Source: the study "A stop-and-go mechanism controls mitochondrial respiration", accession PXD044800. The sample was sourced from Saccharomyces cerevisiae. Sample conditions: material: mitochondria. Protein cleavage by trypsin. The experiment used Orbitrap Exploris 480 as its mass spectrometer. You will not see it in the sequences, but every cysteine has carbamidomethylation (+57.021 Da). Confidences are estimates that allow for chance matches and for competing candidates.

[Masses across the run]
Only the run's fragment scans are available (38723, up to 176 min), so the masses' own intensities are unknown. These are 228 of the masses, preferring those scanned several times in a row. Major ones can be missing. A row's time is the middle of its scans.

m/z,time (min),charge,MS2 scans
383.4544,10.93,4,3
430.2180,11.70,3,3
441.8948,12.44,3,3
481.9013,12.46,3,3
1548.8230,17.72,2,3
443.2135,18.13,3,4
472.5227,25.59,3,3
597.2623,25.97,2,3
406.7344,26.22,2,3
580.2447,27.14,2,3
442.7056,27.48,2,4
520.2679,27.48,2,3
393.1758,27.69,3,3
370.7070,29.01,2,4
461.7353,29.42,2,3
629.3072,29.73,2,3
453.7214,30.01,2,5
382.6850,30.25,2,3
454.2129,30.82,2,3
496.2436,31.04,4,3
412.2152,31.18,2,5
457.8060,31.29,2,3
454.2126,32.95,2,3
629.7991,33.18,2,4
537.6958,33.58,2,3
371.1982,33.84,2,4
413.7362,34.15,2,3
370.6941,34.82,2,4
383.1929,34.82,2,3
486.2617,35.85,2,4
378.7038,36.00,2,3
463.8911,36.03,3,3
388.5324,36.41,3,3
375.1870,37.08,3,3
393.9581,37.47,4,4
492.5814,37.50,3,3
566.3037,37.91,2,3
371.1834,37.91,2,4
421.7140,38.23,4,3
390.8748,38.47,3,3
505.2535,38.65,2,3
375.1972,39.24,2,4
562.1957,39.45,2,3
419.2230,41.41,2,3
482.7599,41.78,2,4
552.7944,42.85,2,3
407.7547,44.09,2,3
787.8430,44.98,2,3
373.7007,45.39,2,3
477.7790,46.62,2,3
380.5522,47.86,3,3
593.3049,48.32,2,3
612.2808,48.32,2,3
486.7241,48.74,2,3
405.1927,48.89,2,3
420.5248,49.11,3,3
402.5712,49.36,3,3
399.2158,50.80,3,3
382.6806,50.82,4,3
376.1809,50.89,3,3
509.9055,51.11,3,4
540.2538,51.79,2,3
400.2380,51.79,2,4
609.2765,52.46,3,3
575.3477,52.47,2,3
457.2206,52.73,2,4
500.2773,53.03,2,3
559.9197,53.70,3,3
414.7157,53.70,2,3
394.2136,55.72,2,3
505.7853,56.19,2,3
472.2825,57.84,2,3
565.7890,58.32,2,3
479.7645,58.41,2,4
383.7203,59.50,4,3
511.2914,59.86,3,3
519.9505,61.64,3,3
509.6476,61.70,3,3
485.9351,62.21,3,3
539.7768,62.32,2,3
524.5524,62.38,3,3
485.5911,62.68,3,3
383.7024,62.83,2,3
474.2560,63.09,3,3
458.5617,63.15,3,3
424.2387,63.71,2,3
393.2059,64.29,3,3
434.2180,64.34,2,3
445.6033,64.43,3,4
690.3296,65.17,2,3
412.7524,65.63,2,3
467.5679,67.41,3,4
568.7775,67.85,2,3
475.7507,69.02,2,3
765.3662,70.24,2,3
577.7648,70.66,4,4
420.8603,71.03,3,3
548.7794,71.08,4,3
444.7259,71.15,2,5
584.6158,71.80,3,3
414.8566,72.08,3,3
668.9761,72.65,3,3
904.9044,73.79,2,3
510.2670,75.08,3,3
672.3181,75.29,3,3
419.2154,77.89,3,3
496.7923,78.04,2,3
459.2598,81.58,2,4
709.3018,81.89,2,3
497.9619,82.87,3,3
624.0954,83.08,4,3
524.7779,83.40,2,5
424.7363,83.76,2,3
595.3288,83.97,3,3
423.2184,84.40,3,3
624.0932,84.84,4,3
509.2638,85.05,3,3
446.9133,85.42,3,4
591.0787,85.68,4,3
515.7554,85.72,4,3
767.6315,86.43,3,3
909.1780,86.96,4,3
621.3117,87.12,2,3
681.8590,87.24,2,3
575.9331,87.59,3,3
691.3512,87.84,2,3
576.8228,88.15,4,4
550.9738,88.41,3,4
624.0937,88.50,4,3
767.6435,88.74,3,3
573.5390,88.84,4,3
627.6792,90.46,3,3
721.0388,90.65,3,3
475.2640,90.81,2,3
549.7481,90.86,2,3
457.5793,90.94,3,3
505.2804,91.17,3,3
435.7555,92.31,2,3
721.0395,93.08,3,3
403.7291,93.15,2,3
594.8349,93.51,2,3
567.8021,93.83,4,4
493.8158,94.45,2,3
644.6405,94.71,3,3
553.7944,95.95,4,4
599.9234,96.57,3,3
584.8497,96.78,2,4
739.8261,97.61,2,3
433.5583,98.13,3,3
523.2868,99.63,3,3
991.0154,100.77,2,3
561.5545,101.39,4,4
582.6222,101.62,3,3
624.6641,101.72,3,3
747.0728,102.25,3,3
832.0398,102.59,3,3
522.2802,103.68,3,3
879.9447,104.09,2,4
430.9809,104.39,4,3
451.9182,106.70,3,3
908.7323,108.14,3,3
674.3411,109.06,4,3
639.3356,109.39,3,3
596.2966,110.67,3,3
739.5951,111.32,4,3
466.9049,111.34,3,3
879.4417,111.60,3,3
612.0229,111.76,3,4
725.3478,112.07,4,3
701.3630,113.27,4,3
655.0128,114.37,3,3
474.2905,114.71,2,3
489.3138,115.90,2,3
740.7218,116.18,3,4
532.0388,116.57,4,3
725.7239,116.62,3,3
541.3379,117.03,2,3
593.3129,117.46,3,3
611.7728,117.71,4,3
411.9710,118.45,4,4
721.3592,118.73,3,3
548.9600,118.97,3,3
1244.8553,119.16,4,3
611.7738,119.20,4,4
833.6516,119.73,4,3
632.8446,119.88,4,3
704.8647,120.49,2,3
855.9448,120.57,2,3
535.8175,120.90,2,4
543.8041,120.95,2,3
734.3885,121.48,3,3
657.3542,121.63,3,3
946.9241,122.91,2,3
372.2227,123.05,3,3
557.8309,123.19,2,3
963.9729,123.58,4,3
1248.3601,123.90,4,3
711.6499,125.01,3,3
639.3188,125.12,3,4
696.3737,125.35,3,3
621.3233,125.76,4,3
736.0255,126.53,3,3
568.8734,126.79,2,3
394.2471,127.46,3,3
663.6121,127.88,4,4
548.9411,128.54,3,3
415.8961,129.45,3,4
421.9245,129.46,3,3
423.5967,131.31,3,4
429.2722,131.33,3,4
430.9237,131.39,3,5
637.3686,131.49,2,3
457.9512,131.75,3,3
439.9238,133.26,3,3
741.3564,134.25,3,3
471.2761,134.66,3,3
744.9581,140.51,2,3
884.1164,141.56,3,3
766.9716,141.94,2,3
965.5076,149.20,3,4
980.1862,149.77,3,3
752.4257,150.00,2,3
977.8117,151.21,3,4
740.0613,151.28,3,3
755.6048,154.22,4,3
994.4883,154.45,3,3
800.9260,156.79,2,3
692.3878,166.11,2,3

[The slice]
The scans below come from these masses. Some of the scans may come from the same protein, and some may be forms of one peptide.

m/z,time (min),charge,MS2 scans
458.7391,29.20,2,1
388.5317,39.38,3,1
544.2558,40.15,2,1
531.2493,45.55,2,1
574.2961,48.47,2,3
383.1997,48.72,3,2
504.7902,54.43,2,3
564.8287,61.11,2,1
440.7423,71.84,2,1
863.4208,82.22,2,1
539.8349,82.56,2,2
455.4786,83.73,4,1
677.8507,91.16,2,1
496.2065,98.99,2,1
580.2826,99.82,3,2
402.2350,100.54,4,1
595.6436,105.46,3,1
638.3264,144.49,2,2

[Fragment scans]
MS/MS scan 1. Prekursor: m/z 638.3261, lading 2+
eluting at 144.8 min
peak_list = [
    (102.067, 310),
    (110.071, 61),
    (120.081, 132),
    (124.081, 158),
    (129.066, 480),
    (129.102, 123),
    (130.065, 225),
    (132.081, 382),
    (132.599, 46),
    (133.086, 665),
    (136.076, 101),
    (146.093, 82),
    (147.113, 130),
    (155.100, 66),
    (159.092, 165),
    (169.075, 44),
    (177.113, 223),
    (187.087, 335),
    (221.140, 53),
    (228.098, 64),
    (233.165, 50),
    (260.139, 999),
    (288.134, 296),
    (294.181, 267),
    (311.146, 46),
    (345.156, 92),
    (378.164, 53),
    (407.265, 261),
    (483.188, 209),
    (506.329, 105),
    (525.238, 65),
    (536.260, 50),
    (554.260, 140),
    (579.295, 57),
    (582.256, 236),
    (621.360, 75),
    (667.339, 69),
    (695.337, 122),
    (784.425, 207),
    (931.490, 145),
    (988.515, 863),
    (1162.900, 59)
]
Annotation: 147.113 -> y1 +K; 294.181 -> y2 +F; 407.265 -> y3 +L; 506.329 -> y4 +V; 621.360 -> y5 +D; 784.425 -> y6 +Y; 931.490 -> y7 +F; 988.515 -> y8 +G; 288.134 -> b2 +TW; 345.156 -> b3 +G; 129.102 -> y1-H2O; 260.139 -> a2; 378.164 -> int. YDV; 483.188 -> int. GFYD; 525.238 -> int. FYDV; 120.081 -> Imm-F; 136.076 -> Imm-Y; 159.092 -> Imm-W
What it could be:
1. TWGFYDVLFK - 99%
From: Probable 2-methylcitrate dehydratase (PDH1, Q12428)

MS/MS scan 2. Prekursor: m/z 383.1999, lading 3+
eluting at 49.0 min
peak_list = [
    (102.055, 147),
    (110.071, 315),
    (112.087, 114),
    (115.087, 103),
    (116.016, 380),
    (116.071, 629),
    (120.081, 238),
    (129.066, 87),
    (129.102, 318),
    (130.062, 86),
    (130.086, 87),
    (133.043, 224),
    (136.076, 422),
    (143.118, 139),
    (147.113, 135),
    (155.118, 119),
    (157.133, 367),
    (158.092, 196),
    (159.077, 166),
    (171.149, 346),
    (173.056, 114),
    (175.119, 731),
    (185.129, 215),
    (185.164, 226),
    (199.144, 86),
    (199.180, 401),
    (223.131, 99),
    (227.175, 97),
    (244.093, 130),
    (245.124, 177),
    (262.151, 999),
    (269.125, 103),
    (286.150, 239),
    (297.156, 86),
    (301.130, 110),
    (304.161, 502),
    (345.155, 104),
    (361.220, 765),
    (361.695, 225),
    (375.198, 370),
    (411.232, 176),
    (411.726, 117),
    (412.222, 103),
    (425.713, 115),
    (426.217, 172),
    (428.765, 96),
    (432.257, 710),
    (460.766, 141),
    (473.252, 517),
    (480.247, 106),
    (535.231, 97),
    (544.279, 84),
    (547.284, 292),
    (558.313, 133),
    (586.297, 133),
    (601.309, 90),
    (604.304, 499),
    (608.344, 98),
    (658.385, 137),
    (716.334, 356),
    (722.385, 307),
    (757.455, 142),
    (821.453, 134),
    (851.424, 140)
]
Annotation: 175.119 -> y1 +R; 262.151 -> y2 +S; 361.220 -> y3 +V; 432.257 -> y4 +A; 547.284 -> y5 +D; 604.304 -> y6 +G; 473.252 -> b4; 601.309 -> b6 +AG; 716.334 -> b7 +D; 158.092 -> y1-NH3; 245.124 -> y2-NH3; 586.297 -> y6-H2O; 244.093 -> int. AGD; 345.155 -> int. SWA; 112.087 -> Imm-R-NH3
What it could be:
1. KSWAAGDAVSR - 99%
From: Probable 2-methylcitrate dehydratase (PDH1, Q12428)

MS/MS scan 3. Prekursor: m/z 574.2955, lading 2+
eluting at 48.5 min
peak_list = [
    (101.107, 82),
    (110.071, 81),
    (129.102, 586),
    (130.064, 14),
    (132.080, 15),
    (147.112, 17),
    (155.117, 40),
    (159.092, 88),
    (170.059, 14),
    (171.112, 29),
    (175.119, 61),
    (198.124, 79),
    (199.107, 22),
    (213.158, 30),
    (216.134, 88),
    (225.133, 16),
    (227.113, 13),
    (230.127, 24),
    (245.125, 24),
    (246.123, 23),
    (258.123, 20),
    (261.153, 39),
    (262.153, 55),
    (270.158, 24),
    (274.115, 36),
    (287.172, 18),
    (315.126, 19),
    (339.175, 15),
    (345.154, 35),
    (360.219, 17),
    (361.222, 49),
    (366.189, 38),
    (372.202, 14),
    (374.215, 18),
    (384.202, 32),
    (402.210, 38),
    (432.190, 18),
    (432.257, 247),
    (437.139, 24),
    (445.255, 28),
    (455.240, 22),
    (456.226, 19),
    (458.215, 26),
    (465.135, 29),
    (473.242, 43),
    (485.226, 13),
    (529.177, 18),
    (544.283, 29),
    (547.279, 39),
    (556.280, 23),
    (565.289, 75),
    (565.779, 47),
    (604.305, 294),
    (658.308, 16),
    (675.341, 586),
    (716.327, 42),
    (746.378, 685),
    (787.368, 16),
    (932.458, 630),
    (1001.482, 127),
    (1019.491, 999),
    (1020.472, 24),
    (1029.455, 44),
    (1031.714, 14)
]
The same neutral mass as scan 2, in a different charge state. Shared peaks include scan 2's b4, b7, y1, y2, y3, y4, y5 and y6.
Annotation: 175.119 -> y1 +R; 262.153 -> y2 +S; 361.222 -> y3 +V; 432.257 -> y4 +A; 547.279 -> y5 +D; 604.305 -> y6 +G; 675.341 -> y7 +A; 746.378 -> y8 +A; 932.458 -> y9 +W; 1019.491 -> y10 +S; 216.134 -> b2 +KS; 402.210 -> b3 +W; 473.242 -> b4 +A; 544.283 -> b5 +A; 716.327 -> b7 +GD; 787.368 -> b8 +A; 245.125 -> y2-NH3; 658.308 -> y7-NH3; 458.215 -> y9-NH3 2+; 1001.482 -> y10-H2O; 198.124 -> b2-H2O; 199.107 -> b2-NH3; 384.202 -> b3-H2O; 455.240 -> b4-H2O; 456.226 -> b4-NH3; 101.107 -> a1; 374.215 -> a3; 445.255 -> a4; 565.289 -> precursor-H2O 2+; 565.779 -> precursor-NH3 2+; 171.112 -> int. AV; 230.127 -> int. WA-CO; 258.123 -> int. WA; 345.154 -> int. SWA; 159.092 -> Imm-W
What it could be:
1. KSWAAGDAVSR - 99%
From: Probable 2-methylcitrate dehydratase (PDH1, Q12428)

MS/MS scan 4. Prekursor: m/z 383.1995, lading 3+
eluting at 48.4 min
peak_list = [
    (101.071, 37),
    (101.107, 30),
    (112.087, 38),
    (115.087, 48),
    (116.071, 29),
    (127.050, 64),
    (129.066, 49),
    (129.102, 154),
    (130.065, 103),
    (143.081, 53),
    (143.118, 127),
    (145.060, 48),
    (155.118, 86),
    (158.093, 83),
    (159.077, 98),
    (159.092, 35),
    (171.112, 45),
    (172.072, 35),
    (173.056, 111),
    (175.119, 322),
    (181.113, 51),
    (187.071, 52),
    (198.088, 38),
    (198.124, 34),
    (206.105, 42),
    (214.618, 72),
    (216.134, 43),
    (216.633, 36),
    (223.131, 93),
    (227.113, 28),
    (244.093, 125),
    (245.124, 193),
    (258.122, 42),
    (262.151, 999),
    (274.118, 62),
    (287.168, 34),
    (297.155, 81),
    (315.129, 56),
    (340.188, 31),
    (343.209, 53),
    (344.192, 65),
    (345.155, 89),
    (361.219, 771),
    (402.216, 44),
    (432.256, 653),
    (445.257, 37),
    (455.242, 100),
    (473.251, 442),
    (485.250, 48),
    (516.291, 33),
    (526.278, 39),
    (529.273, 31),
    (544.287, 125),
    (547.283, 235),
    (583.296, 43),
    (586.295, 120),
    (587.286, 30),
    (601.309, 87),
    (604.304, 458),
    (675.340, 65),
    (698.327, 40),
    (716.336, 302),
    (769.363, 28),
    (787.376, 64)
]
Same neutral mass as scan 3, at another charge and at about the same time. The peaks in common include scan 3's b8, y1, y2, y3, y4, y5, y6 and y7.
Annotation: 175.119 -> y1 +R; 262.151 -> y2 +S; 361.219 -> y3 +V; 181.113 -> y3 2+; 432.256 -> y4 +A; 216.633 -> y4 2+; 547.283 -> y5 +D; 604.304 -> y6 +G; 675.340 -> y7 +A; 216.134 -> b2 +KS; 402.216 -> b3 +W; 473.251 -> b4 +A; 544.287 -> b5 +A; 601.309 -> b6 +G; 716.336 -> b7 +D; 787.376 -> b8 +A; 158.093 -> y1-NH3; 245.124 -> y2-NH3; 343.209 -> y3-H2O; 344.192 -> y3-NH3; 529.273 -> y5-H2O; 586.295 -> y6-H2O; 198.124 -> b2-H2O; 455.242 -> b4-H2O; 526.278 -> b5-H2O; 583.296 -> b6-H2O; 698.327 -> b7-H2O; 769.363 -> b8-H2O; 101.107 -> a1; 445.257 -> a4; 516.291 -> a5; 101.071 -> int. AG-CO; 115.087 -> int. AA-CO; 129.066 -> int. AG; 143.081 -> int. AA; 143.118 -> int. AV-CO; 145.060 -> int. GD-CO; 159.077 -> int. DA-CO; 171.112 -> int. AV; 173.056 -> int. GD; 187.071 -> int. DA; 244.093 -> int. AGD; 258.122 -> int. WA; 274.118 -> int. SW; 315.129 -> int. AAGD; 345.155 -> int. SWA; 112.087 -> Imm-R-NH3; 159.092 -> Imm-W
What it could be:
1. KSWAAGDAVSR - 99%
From: Probable 2-methylcitrate dehydratase (PDH1, Q12428)

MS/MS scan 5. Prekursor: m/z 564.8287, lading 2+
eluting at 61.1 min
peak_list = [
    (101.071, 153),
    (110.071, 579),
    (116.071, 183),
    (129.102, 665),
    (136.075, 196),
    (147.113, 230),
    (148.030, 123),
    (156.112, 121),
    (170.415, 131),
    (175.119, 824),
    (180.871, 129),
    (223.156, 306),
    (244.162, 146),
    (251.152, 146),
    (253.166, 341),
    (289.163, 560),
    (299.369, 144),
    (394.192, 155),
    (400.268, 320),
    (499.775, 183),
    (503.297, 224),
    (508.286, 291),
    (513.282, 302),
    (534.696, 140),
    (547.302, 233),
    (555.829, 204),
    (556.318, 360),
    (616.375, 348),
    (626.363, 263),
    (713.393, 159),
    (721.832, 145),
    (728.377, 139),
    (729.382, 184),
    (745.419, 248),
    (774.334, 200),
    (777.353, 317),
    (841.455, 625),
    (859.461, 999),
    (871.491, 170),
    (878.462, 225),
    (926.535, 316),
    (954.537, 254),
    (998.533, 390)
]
Annotation: 175.119 -> y1 +R; 503.297 -> y4 +SQL; 616.375 -> y5 +L; 745.419 -> y6 +E; 859.461 -> y7 +N; 508.286 -> y8 2+ +R; 513.282 -> b4; 626.363 -> b5 +L; 713.393 -> b6 +S; 841.455 -> b7 +Q; 954.537 -> b8 +L; 998.533 -> y8-NH3; 499.775 -> y8-NH3 2+; 253.166 -> b2-NH3; 555.829 -> precursor-H2O 2+; 556.318 -> precursor-NH3 2+; 101.071 -> Imm-Q
What it could be:
1. IRNELSQLR - 99%
From: Assembly factor CBP4 (CBP4, P37267)

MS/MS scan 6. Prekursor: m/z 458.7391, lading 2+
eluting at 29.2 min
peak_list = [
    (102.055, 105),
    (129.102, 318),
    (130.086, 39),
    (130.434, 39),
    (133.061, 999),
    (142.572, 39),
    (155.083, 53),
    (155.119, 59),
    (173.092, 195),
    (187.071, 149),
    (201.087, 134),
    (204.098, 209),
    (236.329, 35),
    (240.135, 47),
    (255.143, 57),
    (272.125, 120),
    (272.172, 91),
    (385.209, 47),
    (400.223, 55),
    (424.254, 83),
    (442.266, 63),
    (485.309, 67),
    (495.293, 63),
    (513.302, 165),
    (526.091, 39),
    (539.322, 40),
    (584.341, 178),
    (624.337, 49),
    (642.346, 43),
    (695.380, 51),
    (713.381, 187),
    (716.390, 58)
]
Annotation: 133.061 -> y1 +N; 204.098 -> y2 +A; 716.390 -> y7; 201.087 -> b2 +AE; 442.266 -> b4 +KL; 513.302 -> b5 +A; 584.341 -> b6 +A; 713.381 -> b7 +E; 187.071 -> y2-NH3; 424.254 -> b4-H2O; 495.293 -> b5-H2O; 695.380 -> b7-H2O; 173.092 -> a2; 485.309 -> a5; 272.125 -> int. AAE; 385.209 -> int. LAAE; 102.055 -> Imm-E
What it could be:
1. AEKLAAEAN - 99%
From: ATP synthase subunit beta, mitochondrial (ATP2, P00830)

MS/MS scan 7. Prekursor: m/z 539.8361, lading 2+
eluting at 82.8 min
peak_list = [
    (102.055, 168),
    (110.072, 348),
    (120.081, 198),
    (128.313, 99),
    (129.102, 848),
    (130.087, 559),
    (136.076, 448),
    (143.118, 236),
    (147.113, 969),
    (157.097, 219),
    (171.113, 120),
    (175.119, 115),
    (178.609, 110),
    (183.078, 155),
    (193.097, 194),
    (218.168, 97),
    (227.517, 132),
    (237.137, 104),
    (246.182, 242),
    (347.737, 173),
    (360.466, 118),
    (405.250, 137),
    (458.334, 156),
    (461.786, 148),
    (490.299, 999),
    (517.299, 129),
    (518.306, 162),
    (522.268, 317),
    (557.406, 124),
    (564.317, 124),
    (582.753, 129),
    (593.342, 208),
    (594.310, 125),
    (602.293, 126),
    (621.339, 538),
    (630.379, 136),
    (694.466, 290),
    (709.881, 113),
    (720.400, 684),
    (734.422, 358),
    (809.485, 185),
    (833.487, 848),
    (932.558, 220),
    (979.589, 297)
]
Annotation: 147.113 -> y1 +K; 246.182 -> y2 +V; 458.334 -> y4 +VL; 557.406 -> y5 +V; 694.466 -> y6 +H; 347.737 -> y6 2+; 809.485 -> y7 +D; 405.250 -> y7 2+; 461.786 -> y8 2+ +L; 979.589 -> y9 +G; 490.299 -> y9 2+; 157.097 -> b2 +VG; 522.268 -> b5 +LDH; 621.339 -> b6 +V; 720.400 -> b7 +V; 833.487 -> b8 +L; 932.558 -> b9 +V; 130.087 -> y1-NH3; 129.102 -> a2; 593.342 -> a6; 143.118 -> int. GL-CO; 171.113 -> int. GL; 237.137 -> int. HV; 110.072 -> Imm-H
What it could be:
1. VGLDHVVLVK - 99%
From: Probable 2-methylcitrate dehydratase (PDH1, Q12428)

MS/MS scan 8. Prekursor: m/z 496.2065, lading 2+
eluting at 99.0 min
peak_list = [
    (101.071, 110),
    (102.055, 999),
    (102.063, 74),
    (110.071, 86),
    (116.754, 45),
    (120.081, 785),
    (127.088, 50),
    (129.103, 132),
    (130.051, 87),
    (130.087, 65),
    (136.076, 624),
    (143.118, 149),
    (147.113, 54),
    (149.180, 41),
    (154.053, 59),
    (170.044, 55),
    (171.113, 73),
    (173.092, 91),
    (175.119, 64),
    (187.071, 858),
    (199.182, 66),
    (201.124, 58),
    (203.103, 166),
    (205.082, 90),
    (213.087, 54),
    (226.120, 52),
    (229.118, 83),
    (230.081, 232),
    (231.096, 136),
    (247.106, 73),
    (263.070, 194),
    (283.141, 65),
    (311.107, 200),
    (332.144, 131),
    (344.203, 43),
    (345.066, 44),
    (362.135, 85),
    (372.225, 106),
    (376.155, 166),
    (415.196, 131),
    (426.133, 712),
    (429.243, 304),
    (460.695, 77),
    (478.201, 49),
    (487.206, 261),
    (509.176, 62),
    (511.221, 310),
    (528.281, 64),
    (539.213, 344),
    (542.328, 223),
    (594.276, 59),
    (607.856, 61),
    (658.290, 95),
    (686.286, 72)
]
Annotation: 205.082 -> y2 +EG; 311.107 -> b2 +YM[Oxidation]; 426.133 -> b3 +D; 539.213 -> b4 +L; 686.286 -> b5 +F; 187.071 -> y2-H2O; 247.106 -> b2-CH4SO; 362.135 -> b3-CH4SO; 511.221 -> a4; 658.290 -> a5; 487.206 -> precursor-H2O 2+; 201.124 -> int. DL-CO; 203.103 -> int. TE-CO; 213.087 -> int. TE-H2O; 229.118 -> int. DL; 231.096 -> int. TE; 263.070 -> int. M[Oxidation]D; 376.155 -> int. M[Oxidation]DL; 102.055 -> Imm-E; 120.081 -> Imm-F; 136.076 -> Imm-Y
What it could be:
1. YM[Oxidation]DLFTEG - 95%
From: Probable 2-methylcitrate dehydratase (PDH1, Q12428)

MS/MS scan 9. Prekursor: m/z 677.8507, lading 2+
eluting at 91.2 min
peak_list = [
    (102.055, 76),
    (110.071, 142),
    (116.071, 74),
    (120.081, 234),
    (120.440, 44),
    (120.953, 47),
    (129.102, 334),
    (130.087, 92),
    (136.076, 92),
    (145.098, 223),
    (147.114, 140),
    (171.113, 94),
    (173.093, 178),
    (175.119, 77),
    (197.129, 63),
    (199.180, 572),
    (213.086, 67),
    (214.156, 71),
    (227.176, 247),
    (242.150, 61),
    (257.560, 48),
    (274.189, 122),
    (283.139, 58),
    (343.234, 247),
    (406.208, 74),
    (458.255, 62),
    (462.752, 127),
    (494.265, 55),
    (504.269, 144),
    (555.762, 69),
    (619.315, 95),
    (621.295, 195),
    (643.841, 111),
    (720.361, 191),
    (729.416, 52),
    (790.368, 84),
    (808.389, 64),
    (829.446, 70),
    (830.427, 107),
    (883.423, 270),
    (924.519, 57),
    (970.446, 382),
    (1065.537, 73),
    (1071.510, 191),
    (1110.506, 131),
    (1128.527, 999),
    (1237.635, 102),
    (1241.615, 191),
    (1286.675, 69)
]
Annotation: 147.114 -> y1 +K; 343.234 -> y3 +PV; 458.255 -> y4 +D; 621.295 -> y5 +M[Dioxidation]; 720.361 -> y6 +V; 883.423 -> y7 +Y; 970.446 -> y8 +S; 1071.510 -> y9 +T; 1128.527 -> y10 +G; 1241.615 -> y11 +L; 227.176 -> b2 +IL; 129.102 -> y1-H2O; 130.087 -> y1-NH3; 1110.506 -> y10-H2O; 555.762 -> y10-H2O 2+; 199.180 -> a2; 171.113 -> int. LG; 197.129 -> int. PV; 213.086 -> int. DP; 136.076 -> Imm-Y
What it could be:
1. ILGTSYVM[Dioxidation]DPVK - 90%
From: Probable 2-methylcitrate dehydratase (PDH1, Q12428)

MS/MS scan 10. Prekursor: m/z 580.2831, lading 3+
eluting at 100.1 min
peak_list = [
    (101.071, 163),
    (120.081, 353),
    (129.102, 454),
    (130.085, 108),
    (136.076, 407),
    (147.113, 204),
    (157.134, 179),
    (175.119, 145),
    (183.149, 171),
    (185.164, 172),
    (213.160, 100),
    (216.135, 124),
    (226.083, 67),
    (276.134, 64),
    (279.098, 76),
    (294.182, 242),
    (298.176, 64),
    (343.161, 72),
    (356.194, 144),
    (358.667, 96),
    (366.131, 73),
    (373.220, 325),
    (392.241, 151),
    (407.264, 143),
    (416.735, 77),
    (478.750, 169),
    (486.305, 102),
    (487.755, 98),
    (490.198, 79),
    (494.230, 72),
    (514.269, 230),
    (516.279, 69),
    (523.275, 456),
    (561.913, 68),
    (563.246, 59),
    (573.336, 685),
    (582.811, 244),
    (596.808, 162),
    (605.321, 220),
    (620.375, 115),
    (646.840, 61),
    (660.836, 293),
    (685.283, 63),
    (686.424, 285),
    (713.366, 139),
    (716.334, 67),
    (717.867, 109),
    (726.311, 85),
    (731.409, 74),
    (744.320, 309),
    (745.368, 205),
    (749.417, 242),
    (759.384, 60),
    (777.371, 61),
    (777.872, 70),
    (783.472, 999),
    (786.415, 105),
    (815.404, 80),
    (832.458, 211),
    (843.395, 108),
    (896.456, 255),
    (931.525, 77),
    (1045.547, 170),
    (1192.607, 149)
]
Annotation: 147.113 -> y1 +K; 294.182 -> y2 +F; 407.264 -> y3 +L; 620.375 -> y5 +NV; 749.417 -> y6 +E; 896.456 -> y7 +M[Oxidation]; 216.135 -> b2 +SK; 494.230 -> b4 +YD; 744.320 -> b6 +SY; 843.395 -> b7 +V; 129.102 -> y1-H2O; 130.085 -> y1-NH3; 731.409 -> y6-H2O; 832.458 -> y7-CH4SO; 931.525 -> y8-CH4SO; 563.246 -> b5-H2O; 726.311 -> b6-H2O; 343.161 -> int. ENV; 366.131 -> int. YDS; 490.198 -> int. VM[Oxidation]EN; 120.081 -> Imm-F; 136.076 -> Imm-Y
What it could be:
1. SKYDSYVM[Oxidation]ENVLFK - 99%
From: Probable 2-methylcitrate dehydratase (PDH1, Q12428)

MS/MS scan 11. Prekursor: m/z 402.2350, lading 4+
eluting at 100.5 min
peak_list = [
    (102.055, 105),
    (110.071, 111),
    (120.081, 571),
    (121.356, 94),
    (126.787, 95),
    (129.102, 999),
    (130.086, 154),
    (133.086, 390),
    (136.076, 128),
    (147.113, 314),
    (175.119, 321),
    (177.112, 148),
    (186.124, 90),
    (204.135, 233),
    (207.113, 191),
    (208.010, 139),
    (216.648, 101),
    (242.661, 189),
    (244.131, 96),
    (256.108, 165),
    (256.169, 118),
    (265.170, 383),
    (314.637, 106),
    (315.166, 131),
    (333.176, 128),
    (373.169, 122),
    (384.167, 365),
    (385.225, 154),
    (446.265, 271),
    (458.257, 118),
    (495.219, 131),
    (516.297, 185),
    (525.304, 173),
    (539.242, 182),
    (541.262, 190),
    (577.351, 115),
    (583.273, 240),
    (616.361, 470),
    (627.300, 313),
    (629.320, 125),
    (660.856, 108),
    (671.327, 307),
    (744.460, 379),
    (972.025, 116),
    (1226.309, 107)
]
Annotation: 147.113 -> y1 +K; 204.135 -> y2 +G; 333.176 -> y3 +E; 446.265 -> y4 +L; 616.361 -> y6 +AV; 744.460 -> y7 +K; 525.304 -> y10 2+ +ASF; 458.257 -> b4; 129.102 -> y1-H2O; 130.086 -> y1-NH3; 186.124 -> y2-H2O; 315.166 -> y3-H2O; 516.297 -> y10-H2O 2+; 102.055 -> Imm-E; 120.081 -> Imm-F
What it could be:
1. LKDTVASFKAVLEGK - 99%
From: ATP synthase subunit beta, mitochondrial (ATP2, P00830)

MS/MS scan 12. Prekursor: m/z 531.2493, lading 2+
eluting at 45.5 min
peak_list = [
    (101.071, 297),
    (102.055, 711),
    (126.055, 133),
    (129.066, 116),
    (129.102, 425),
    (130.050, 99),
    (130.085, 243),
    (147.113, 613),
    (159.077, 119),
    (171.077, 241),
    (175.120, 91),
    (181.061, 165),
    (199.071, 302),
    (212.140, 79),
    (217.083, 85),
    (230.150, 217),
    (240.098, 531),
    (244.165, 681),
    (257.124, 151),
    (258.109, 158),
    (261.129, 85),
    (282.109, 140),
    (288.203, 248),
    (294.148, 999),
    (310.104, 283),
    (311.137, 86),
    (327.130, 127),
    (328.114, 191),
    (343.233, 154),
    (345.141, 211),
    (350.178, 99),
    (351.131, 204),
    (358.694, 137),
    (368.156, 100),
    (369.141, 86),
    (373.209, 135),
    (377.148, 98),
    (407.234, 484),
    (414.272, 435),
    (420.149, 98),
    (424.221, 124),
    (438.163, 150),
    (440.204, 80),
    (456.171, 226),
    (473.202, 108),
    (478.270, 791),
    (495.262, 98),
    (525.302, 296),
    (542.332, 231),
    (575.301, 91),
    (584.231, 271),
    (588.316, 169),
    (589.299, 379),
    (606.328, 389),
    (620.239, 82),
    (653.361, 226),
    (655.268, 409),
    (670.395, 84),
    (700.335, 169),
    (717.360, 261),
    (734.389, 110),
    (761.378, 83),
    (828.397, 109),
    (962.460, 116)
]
Annotation: 147.113 -> y1 +K; 294.148 -> y2 +M[Oxidation]; 407.234 -> y3 +L; 478.270 -> y4 +A; 606.328 -> y5 +Q; 734.389 -> y6 +Q; 199.071 -> b2 +[Gln->pyro-Glu]-QS; 328.114 -> b3 +E; 456.171 -> b4 +Q; 584.231 -> b5 +Q; 655.268 -> b6 +A; 129.102 -> y1-H2O; 130.085 -> y1-NH3; 230.150 -> y2-CH4SO; 343.233 -> y3-CH4SO; 414.272 -> y4-CH4SO; 542.332 -> y5-CH4SO; 589.299 -> y5-NH3; 717.360 -> y6-NH3; 181.061 -> b2-H2O; 310.104 -> b3-H2O; 438.163 -> b4-H2O; 171.077 -> a2; 217.083 -> int. SE; 240.098 -> int. EQ-H2O; 257.124 -> int. QQ; 258.109 -> int. EQ; 261.129 -> int. LM[Oxidation]; 327.130 -> int. SEQ-H2O; 345.141 -> int. SEQ; 473.202 -> int. SEQQ; 101.071 -> Imm-Q; 102.055 -> Imm-E
What it could be:
1. [Gln->pyro-Glu]-QSEQQALM[Oxidation]K - 99%
From: Assembly factor CBP4 (CBP4, P37267)

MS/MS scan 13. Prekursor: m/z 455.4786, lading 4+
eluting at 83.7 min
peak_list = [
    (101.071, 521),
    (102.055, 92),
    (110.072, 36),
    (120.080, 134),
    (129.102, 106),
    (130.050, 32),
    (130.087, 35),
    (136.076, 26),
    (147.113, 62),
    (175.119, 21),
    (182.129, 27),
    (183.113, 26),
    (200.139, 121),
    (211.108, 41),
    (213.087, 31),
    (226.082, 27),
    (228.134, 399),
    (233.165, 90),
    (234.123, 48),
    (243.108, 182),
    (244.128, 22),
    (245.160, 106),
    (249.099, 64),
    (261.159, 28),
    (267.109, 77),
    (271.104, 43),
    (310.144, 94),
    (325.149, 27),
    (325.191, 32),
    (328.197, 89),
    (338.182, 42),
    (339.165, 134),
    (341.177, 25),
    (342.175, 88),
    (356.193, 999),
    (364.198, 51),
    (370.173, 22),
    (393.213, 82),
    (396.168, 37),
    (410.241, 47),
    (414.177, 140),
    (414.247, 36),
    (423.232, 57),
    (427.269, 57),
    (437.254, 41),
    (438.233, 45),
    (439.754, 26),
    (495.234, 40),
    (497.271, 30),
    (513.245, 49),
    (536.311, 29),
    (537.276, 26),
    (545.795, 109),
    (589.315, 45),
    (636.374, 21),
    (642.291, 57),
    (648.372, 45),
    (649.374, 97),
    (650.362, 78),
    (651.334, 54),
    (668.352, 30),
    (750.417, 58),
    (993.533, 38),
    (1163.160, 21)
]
Annotation: 147.113 -> y1 +K; 310.144 -> y2 +M[Dioxidation]; 423.232 -> y3 +I; 536.311 -> y4 +L; 651.334 -> y5 +D; 750.417 -> y6 +V; 439.754 -> y7 2+ +K; 993.533 -> y8 +D; 497.271 -> y8 2+; 545.795 -> y9 2+ +P; 364.198 -> y9 3+; 589.315 -> y10 2+ +S; 393.213 -> y10 3+; 267.109 -> b2 +EH; 414.177 -> b3 +F; 513.245 -> b4 +V; 642.291 -> b5 +E; 129.102 -> y1-H2O; 130.087 -> y1-NH3; 537.276 -> y9-NH3 2+; 249.099 -> b2-H2O; 396.168 -> b3-H2O; 495.234 -> b4-H2O; 102.055 -> a1; 110.072 -> Imm-H; 120.080 -> Imm-F
What it could be:
1. EHFVESPDKVDLIM[Dioxidation]K - 90%
From: Probable 2-methylcitrate dehydratase (PDH1, Q12428)

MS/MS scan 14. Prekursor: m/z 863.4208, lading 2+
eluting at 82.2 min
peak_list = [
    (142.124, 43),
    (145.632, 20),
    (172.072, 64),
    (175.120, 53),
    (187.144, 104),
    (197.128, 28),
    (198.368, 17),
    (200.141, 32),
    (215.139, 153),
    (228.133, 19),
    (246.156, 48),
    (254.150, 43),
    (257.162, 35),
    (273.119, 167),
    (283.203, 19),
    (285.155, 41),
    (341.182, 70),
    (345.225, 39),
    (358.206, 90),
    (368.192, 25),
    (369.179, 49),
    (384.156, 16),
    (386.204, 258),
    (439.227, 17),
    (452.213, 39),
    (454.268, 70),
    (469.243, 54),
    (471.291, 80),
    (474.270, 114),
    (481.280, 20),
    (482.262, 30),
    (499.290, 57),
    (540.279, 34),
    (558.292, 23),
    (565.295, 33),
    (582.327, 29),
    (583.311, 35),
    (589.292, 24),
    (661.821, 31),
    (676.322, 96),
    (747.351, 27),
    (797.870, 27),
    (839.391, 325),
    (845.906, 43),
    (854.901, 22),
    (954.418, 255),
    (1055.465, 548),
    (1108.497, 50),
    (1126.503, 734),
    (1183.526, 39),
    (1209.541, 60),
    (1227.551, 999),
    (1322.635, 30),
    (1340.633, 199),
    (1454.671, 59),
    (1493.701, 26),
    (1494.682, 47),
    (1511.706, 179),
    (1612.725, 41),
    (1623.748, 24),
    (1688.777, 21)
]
Annotation: 175.120 -> y1 +R; 246.156 -> y2 +A; 345.225 -> y3 +V; 474.270 -> y4 +E; 589.292 -> y5 +D; 676.322 -> y6 +S; 839.391 -> y7 +Y; 954.418 -> y8 +D; 1055.465 -> y9 +T; 1126.503 -> y10 +A; 1227.551 -> y11 +T; 1340.633 -> y12 +L; 1454.671 -> y13 +N; 1511.706 -> y14 +G; 215.139 -> b2 +IT; 386.204 -> b4 +GN; 499.290 -> b5 +L; 1108.497 -> y10-H2O; 1209.541 -> y11-H2O; 1322.635 -> y12-H2O; 661.821 -> y12-H2O 2+; 1493.701 -> y14-H2O; 1494.682 -> y14-NH3; 747.351 -> y14-H2O 2+; 797.870 -> y15-H2O 2+; 197.128 -> b2-H2O; 254.150 -> b3-H2O; 368.192 -> b4-H2O; 369.179 -> b4-NH3; 481.280 -> b5-H2O; 482.262 -> b5-NH3; 582.327 -> b6-H2O; 583.311 -> b6-NH3; 187.144 -> a2; 358.206 -> a4; 471.291 -> a5; 854.901 -> precursor-NH3 2+; 172.072 -> int. GN; 200.141 -> int. NL-CO; 228.133 -> int. NL; 273.119 -> int. TGN; 285.155 -> int. GNL
What it could be:
1. ITGNLTATDYSDEVAR - 99%
From: Probable 2-methylcitrate dehydratase (PDH1, Q12428)

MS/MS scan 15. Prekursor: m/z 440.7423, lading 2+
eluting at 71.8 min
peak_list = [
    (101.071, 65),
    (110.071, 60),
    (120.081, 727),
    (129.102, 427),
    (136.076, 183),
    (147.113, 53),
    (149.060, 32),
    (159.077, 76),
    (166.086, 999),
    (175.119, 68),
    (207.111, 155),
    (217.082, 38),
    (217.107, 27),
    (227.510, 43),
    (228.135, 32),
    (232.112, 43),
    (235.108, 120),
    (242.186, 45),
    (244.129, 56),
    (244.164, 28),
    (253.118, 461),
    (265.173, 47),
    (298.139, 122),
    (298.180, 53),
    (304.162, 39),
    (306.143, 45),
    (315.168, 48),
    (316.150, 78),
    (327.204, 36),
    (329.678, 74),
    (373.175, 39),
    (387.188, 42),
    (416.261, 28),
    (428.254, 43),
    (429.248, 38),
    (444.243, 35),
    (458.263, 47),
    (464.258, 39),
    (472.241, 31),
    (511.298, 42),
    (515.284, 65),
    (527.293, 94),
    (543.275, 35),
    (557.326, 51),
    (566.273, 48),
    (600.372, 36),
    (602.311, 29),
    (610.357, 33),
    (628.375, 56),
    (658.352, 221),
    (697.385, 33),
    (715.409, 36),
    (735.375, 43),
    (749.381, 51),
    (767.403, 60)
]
Annotation: 166.086 -> y1 +F; 253.118 -> y2 +S; 767.403 -> y7; 242.186 -> b2 +LK; 458.263 -> b4 +DT; 557.326 -> b5 +V; 628.375 -> b6 +A; 715.409 -> b7 +S; 235.108 -> y2-H2O; 306.143 -> y3-H2O; 749.381 -> y7-H2O; 610.357 -> b6-H2O; 697.385 -> b7-H2O; 600.372 -> a6; 159.077 -> int. AS; 217.082 -> int. DT; 244.129 -> int. KD; 298.139 -> int. DTV-H2O; 316.150 -> int. DTV; 387.188 -> int. DTVA; 444.243 -> int. KDTV; 120.081 -> Imm-F
What it could be:
1. LKDTVASF - 99%
From: ATP synthase subunit beta, mitochondrial (ATP2, P00830)

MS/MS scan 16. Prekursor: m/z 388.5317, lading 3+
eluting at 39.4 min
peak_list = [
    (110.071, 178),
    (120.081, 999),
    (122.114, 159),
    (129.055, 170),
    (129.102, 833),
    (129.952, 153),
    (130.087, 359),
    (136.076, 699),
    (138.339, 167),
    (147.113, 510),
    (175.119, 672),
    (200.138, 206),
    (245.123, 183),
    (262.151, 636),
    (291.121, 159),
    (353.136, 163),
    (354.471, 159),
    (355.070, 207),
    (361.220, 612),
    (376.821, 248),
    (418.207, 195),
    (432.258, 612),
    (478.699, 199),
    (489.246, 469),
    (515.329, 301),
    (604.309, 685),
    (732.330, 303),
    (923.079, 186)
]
Compared with scan 2, the neutral mass is about 16.00 Da heavier. The peaks in common include that scan's y1, y2, y3, y4 and y6. Shifted by that mass: scan 2's b4 to 489.246, b7 to 732.330.
Annotation: 175.119 -> y1 +R; 262.151 -> y2 +S; 361.220 -> y3 +V; 432.258 -> y4 +A; 604.309 -> y6 +GD; 418.207 -> b3 +KSW[Oxidation]; 489.246 -> b4 +A; 245.123 -> b4 2+; 732.330 -> b7 +AGD
What it could be:
1. KSW[Oxidation]AAGDAVSR - 70%
From: Probable 2-methylcitrate dehydratase (PDH1, Q12428), if the peptide is right

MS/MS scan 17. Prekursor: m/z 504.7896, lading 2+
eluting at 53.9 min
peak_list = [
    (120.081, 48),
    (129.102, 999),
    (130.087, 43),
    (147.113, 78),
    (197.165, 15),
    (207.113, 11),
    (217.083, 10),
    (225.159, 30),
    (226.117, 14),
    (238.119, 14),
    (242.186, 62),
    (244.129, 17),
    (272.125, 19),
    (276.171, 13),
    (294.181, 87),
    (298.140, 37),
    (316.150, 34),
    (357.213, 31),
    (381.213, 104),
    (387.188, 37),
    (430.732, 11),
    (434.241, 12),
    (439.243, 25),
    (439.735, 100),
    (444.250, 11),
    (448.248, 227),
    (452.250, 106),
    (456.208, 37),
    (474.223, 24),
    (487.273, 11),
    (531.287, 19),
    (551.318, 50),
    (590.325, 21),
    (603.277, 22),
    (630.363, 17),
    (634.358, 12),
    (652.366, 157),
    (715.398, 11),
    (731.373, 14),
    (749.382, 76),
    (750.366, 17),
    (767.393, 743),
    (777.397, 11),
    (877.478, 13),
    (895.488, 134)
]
Against scan 15, this peptide measures about 128.09 Da heavier. The peaks in common include that scan's b2 and b7. Shifted by that mass: that scan's y1 to 294.181 (y2 here), y2 to 381.213 (y3 here), y7 to 895.488 (y8 here).
Annotation: 147.113 -> y1 +K; 294.181 -> y2 +F; 381.213 -> y3 +S; 452.250 -> y4 +A; 551.318 -> y5 +V; 652.366 -> y6 +T; 767.393 -> y7 +D; 895.488 -> y8 +K; 448.248 -> y8 2+; 242.186 -> b2 +LK; 357.213 -> b3 +D; 715.398 -> b7; 129.102 -> y1-H2O; 130.087 -> y1-NH3; 276.171 -> y2-H2O; 434.241 -> y4-H2O; 634.358 -> y6-H2O; 749.382 -> y7-H2O; 750.366 -> y7-NH3; 877.478 -> y8-H2O; 439.243 -> y8-H2O 2+; 439.735 -> y8-NH3 2+; 225.159 -> b2-NH3; 217.083 -> int. DT; 244.129 -> int. KD; 298.140 -> int. DTV-H2O; 316.150 -> int. DTV; 387.188 -> int. DTVA; 120.081 -> Imm-F
What it could be:
1. LKDTVASFK - 99%
From: ATP synthase subunit beta, mitochondrial (ATP2, P00830)

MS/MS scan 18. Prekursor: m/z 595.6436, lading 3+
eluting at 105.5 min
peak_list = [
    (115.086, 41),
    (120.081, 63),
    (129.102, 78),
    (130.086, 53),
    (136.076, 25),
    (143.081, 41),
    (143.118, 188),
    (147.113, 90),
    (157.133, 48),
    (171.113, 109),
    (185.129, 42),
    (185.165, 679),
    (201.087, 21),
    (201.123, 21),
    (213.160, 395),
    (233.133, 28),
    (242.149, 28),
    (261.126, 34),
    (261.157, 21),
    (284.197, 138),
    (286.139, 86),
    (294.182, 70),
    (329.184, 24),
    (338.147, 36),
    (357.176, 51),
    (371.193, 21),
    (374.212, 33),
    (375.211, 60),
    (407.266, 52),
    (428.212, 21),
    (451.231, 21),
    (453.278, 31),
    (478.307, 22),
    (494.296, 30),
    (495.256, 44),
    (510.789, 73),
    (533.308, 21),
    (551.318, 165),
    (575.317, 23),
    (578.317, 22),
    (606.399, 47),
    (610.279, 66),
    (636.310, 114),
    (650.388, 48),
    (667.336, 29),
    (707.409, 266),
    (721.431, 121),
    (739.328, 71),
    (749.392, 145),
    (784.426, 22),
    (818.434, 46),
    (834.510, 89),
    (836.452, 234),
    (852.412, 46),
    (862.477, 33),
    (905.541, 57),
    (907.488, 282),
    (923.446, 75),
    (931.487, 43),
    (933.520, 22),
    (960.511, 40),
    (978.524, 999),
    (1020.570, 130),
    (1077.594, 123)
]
Annotation: 147.113 -> y1 +K; 261.157 -> y2 +N; 495.256 -> y4 +SF; 610.279 -> y5 +N[Deamidated]; 739.328 -> y6 +E; 852.412 -> y7 +L; 923.446 -> y8 +A; 575.317 -> y10 2+ +II; 338.147 -> b3 +AHE; 451.231 -> b4 +I; 636.310 -> b6 +QG; 749.392 -> b7 +I; 862.477 -> b8 +I; 933.520 -> b9 +A; 129.102 -> y1-H2O; 130.086 -> y1-NH3; 120.081 -> Imm-F
What it could be:
1. AHEIQGIIALEN[Deamidated]SFNK - 90%
From: Probable 2-methylcitrate dehydratase (PDH1, Q12428)

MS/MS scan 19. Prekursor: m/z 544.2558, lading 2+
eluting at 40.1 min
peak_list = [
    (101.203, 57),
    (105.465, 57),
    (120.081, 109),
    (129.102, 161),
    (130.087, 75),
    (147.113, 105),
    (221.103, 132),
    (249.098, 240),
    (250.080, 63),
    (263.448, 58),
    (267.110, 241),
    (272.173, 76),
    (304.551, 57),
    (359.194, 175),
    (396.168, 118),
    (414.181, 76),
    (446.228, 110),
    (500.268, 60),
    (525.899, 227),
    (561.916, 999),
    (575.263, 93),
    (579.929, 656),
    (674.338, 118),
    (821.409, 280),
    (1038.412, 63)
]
Against scan 13, the neutral mass is about 731.39 Da lighter. Recurring here: that scan's b2, b3 and y1.
Annotation: 147.113 -> y1 +K; 359.194 -> y3 +PD; 446.228 -> y4 +S; 575.263 -> y5 +E; 674.338 -> y6 +V; 821.409 -> y7 +F; 267.110 -> b2 +EH; 414.181 -> b3 +F; 129.102 -> y1-H2O; 130.087 -> y1-NH3; 249.098 -> b2-H2O; 396.168 -> b3-H2O; 120.081 -> Imm-F
What it could be:
1. EHFVESPDK - 99%
From: Probable 2-methylcitrate dehydratase (PDH1, Q12428)

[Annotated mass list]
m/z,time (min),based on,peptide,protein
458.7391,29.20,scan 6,AEKLAAEAN,ATP2
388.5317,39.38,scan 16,KSW[Oxidation]AAGDAVSR (uncertain),"PDH1, if the peptide is right"
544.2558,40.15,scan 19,EHFVESPDK,PDH1
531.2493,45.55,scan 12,[Gln->pyro-Glu]-QSEQQALM[Oxidation]K,CBP4
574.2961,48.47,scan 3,KSWAAGDAVSR,PDH1
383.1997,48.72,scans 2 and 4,KSWAAGDAVSR,PDH1
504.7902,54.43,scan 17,LKDTVASFK,ATP2
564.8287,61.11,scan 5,IRNELSQLR,CBP4
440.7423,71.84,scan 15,LKDTVASF,ATP2
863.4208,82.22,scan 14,ITGNLTATDYSDEVAR,PDH1
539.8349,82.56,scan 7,VGLDHVVLVK,PDH1
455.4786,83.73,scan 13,EHFVESPDKVDLIM[Dioxidation]K,PDH1
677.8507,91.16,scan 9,ILGTSYVM[Dioxidation]DPVK,PDH1
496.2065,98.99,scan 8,YM[Oxidation]DLFTEG,PDH1
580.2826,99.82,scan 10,SKYDSYVM[Oxidation]ENVLFK,PDH1
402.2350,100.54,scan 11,LKDTVASFKAVLEGK,ATP2
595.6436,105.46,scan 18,AHEIQGIIALEN[Deamidated]SFNK,PDH1
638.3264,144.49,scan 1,TWGFYDVLFK,PDH1

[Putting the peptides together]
- Scans 1, 2, 3, 4, 7, 8, 9, 10, 13, 14, 18 and 19: 10 peptides of Probable 2-methylcitrate dehydratase (PDH1, Q12428). These scans cover residues 101-112, 179-204, 249-259, 283-292, 302-315, 388-403, 480-494 and 509-516 of its 516 residues. Scan 16 may belong here too.
- Scans 5 and 12: 2 peptides of Assembly factor CBP4 (CBP4, P37267). These scans cover residues 57-65 and 116-124 of its 147 residues.
- Scans 6, 11, 15 and 17: 4 peptides of ATP synthase subunit beta, mitochondrial (ATP2, P00830). These scans cover residues 467-481 and 503-511 of its 511 residues.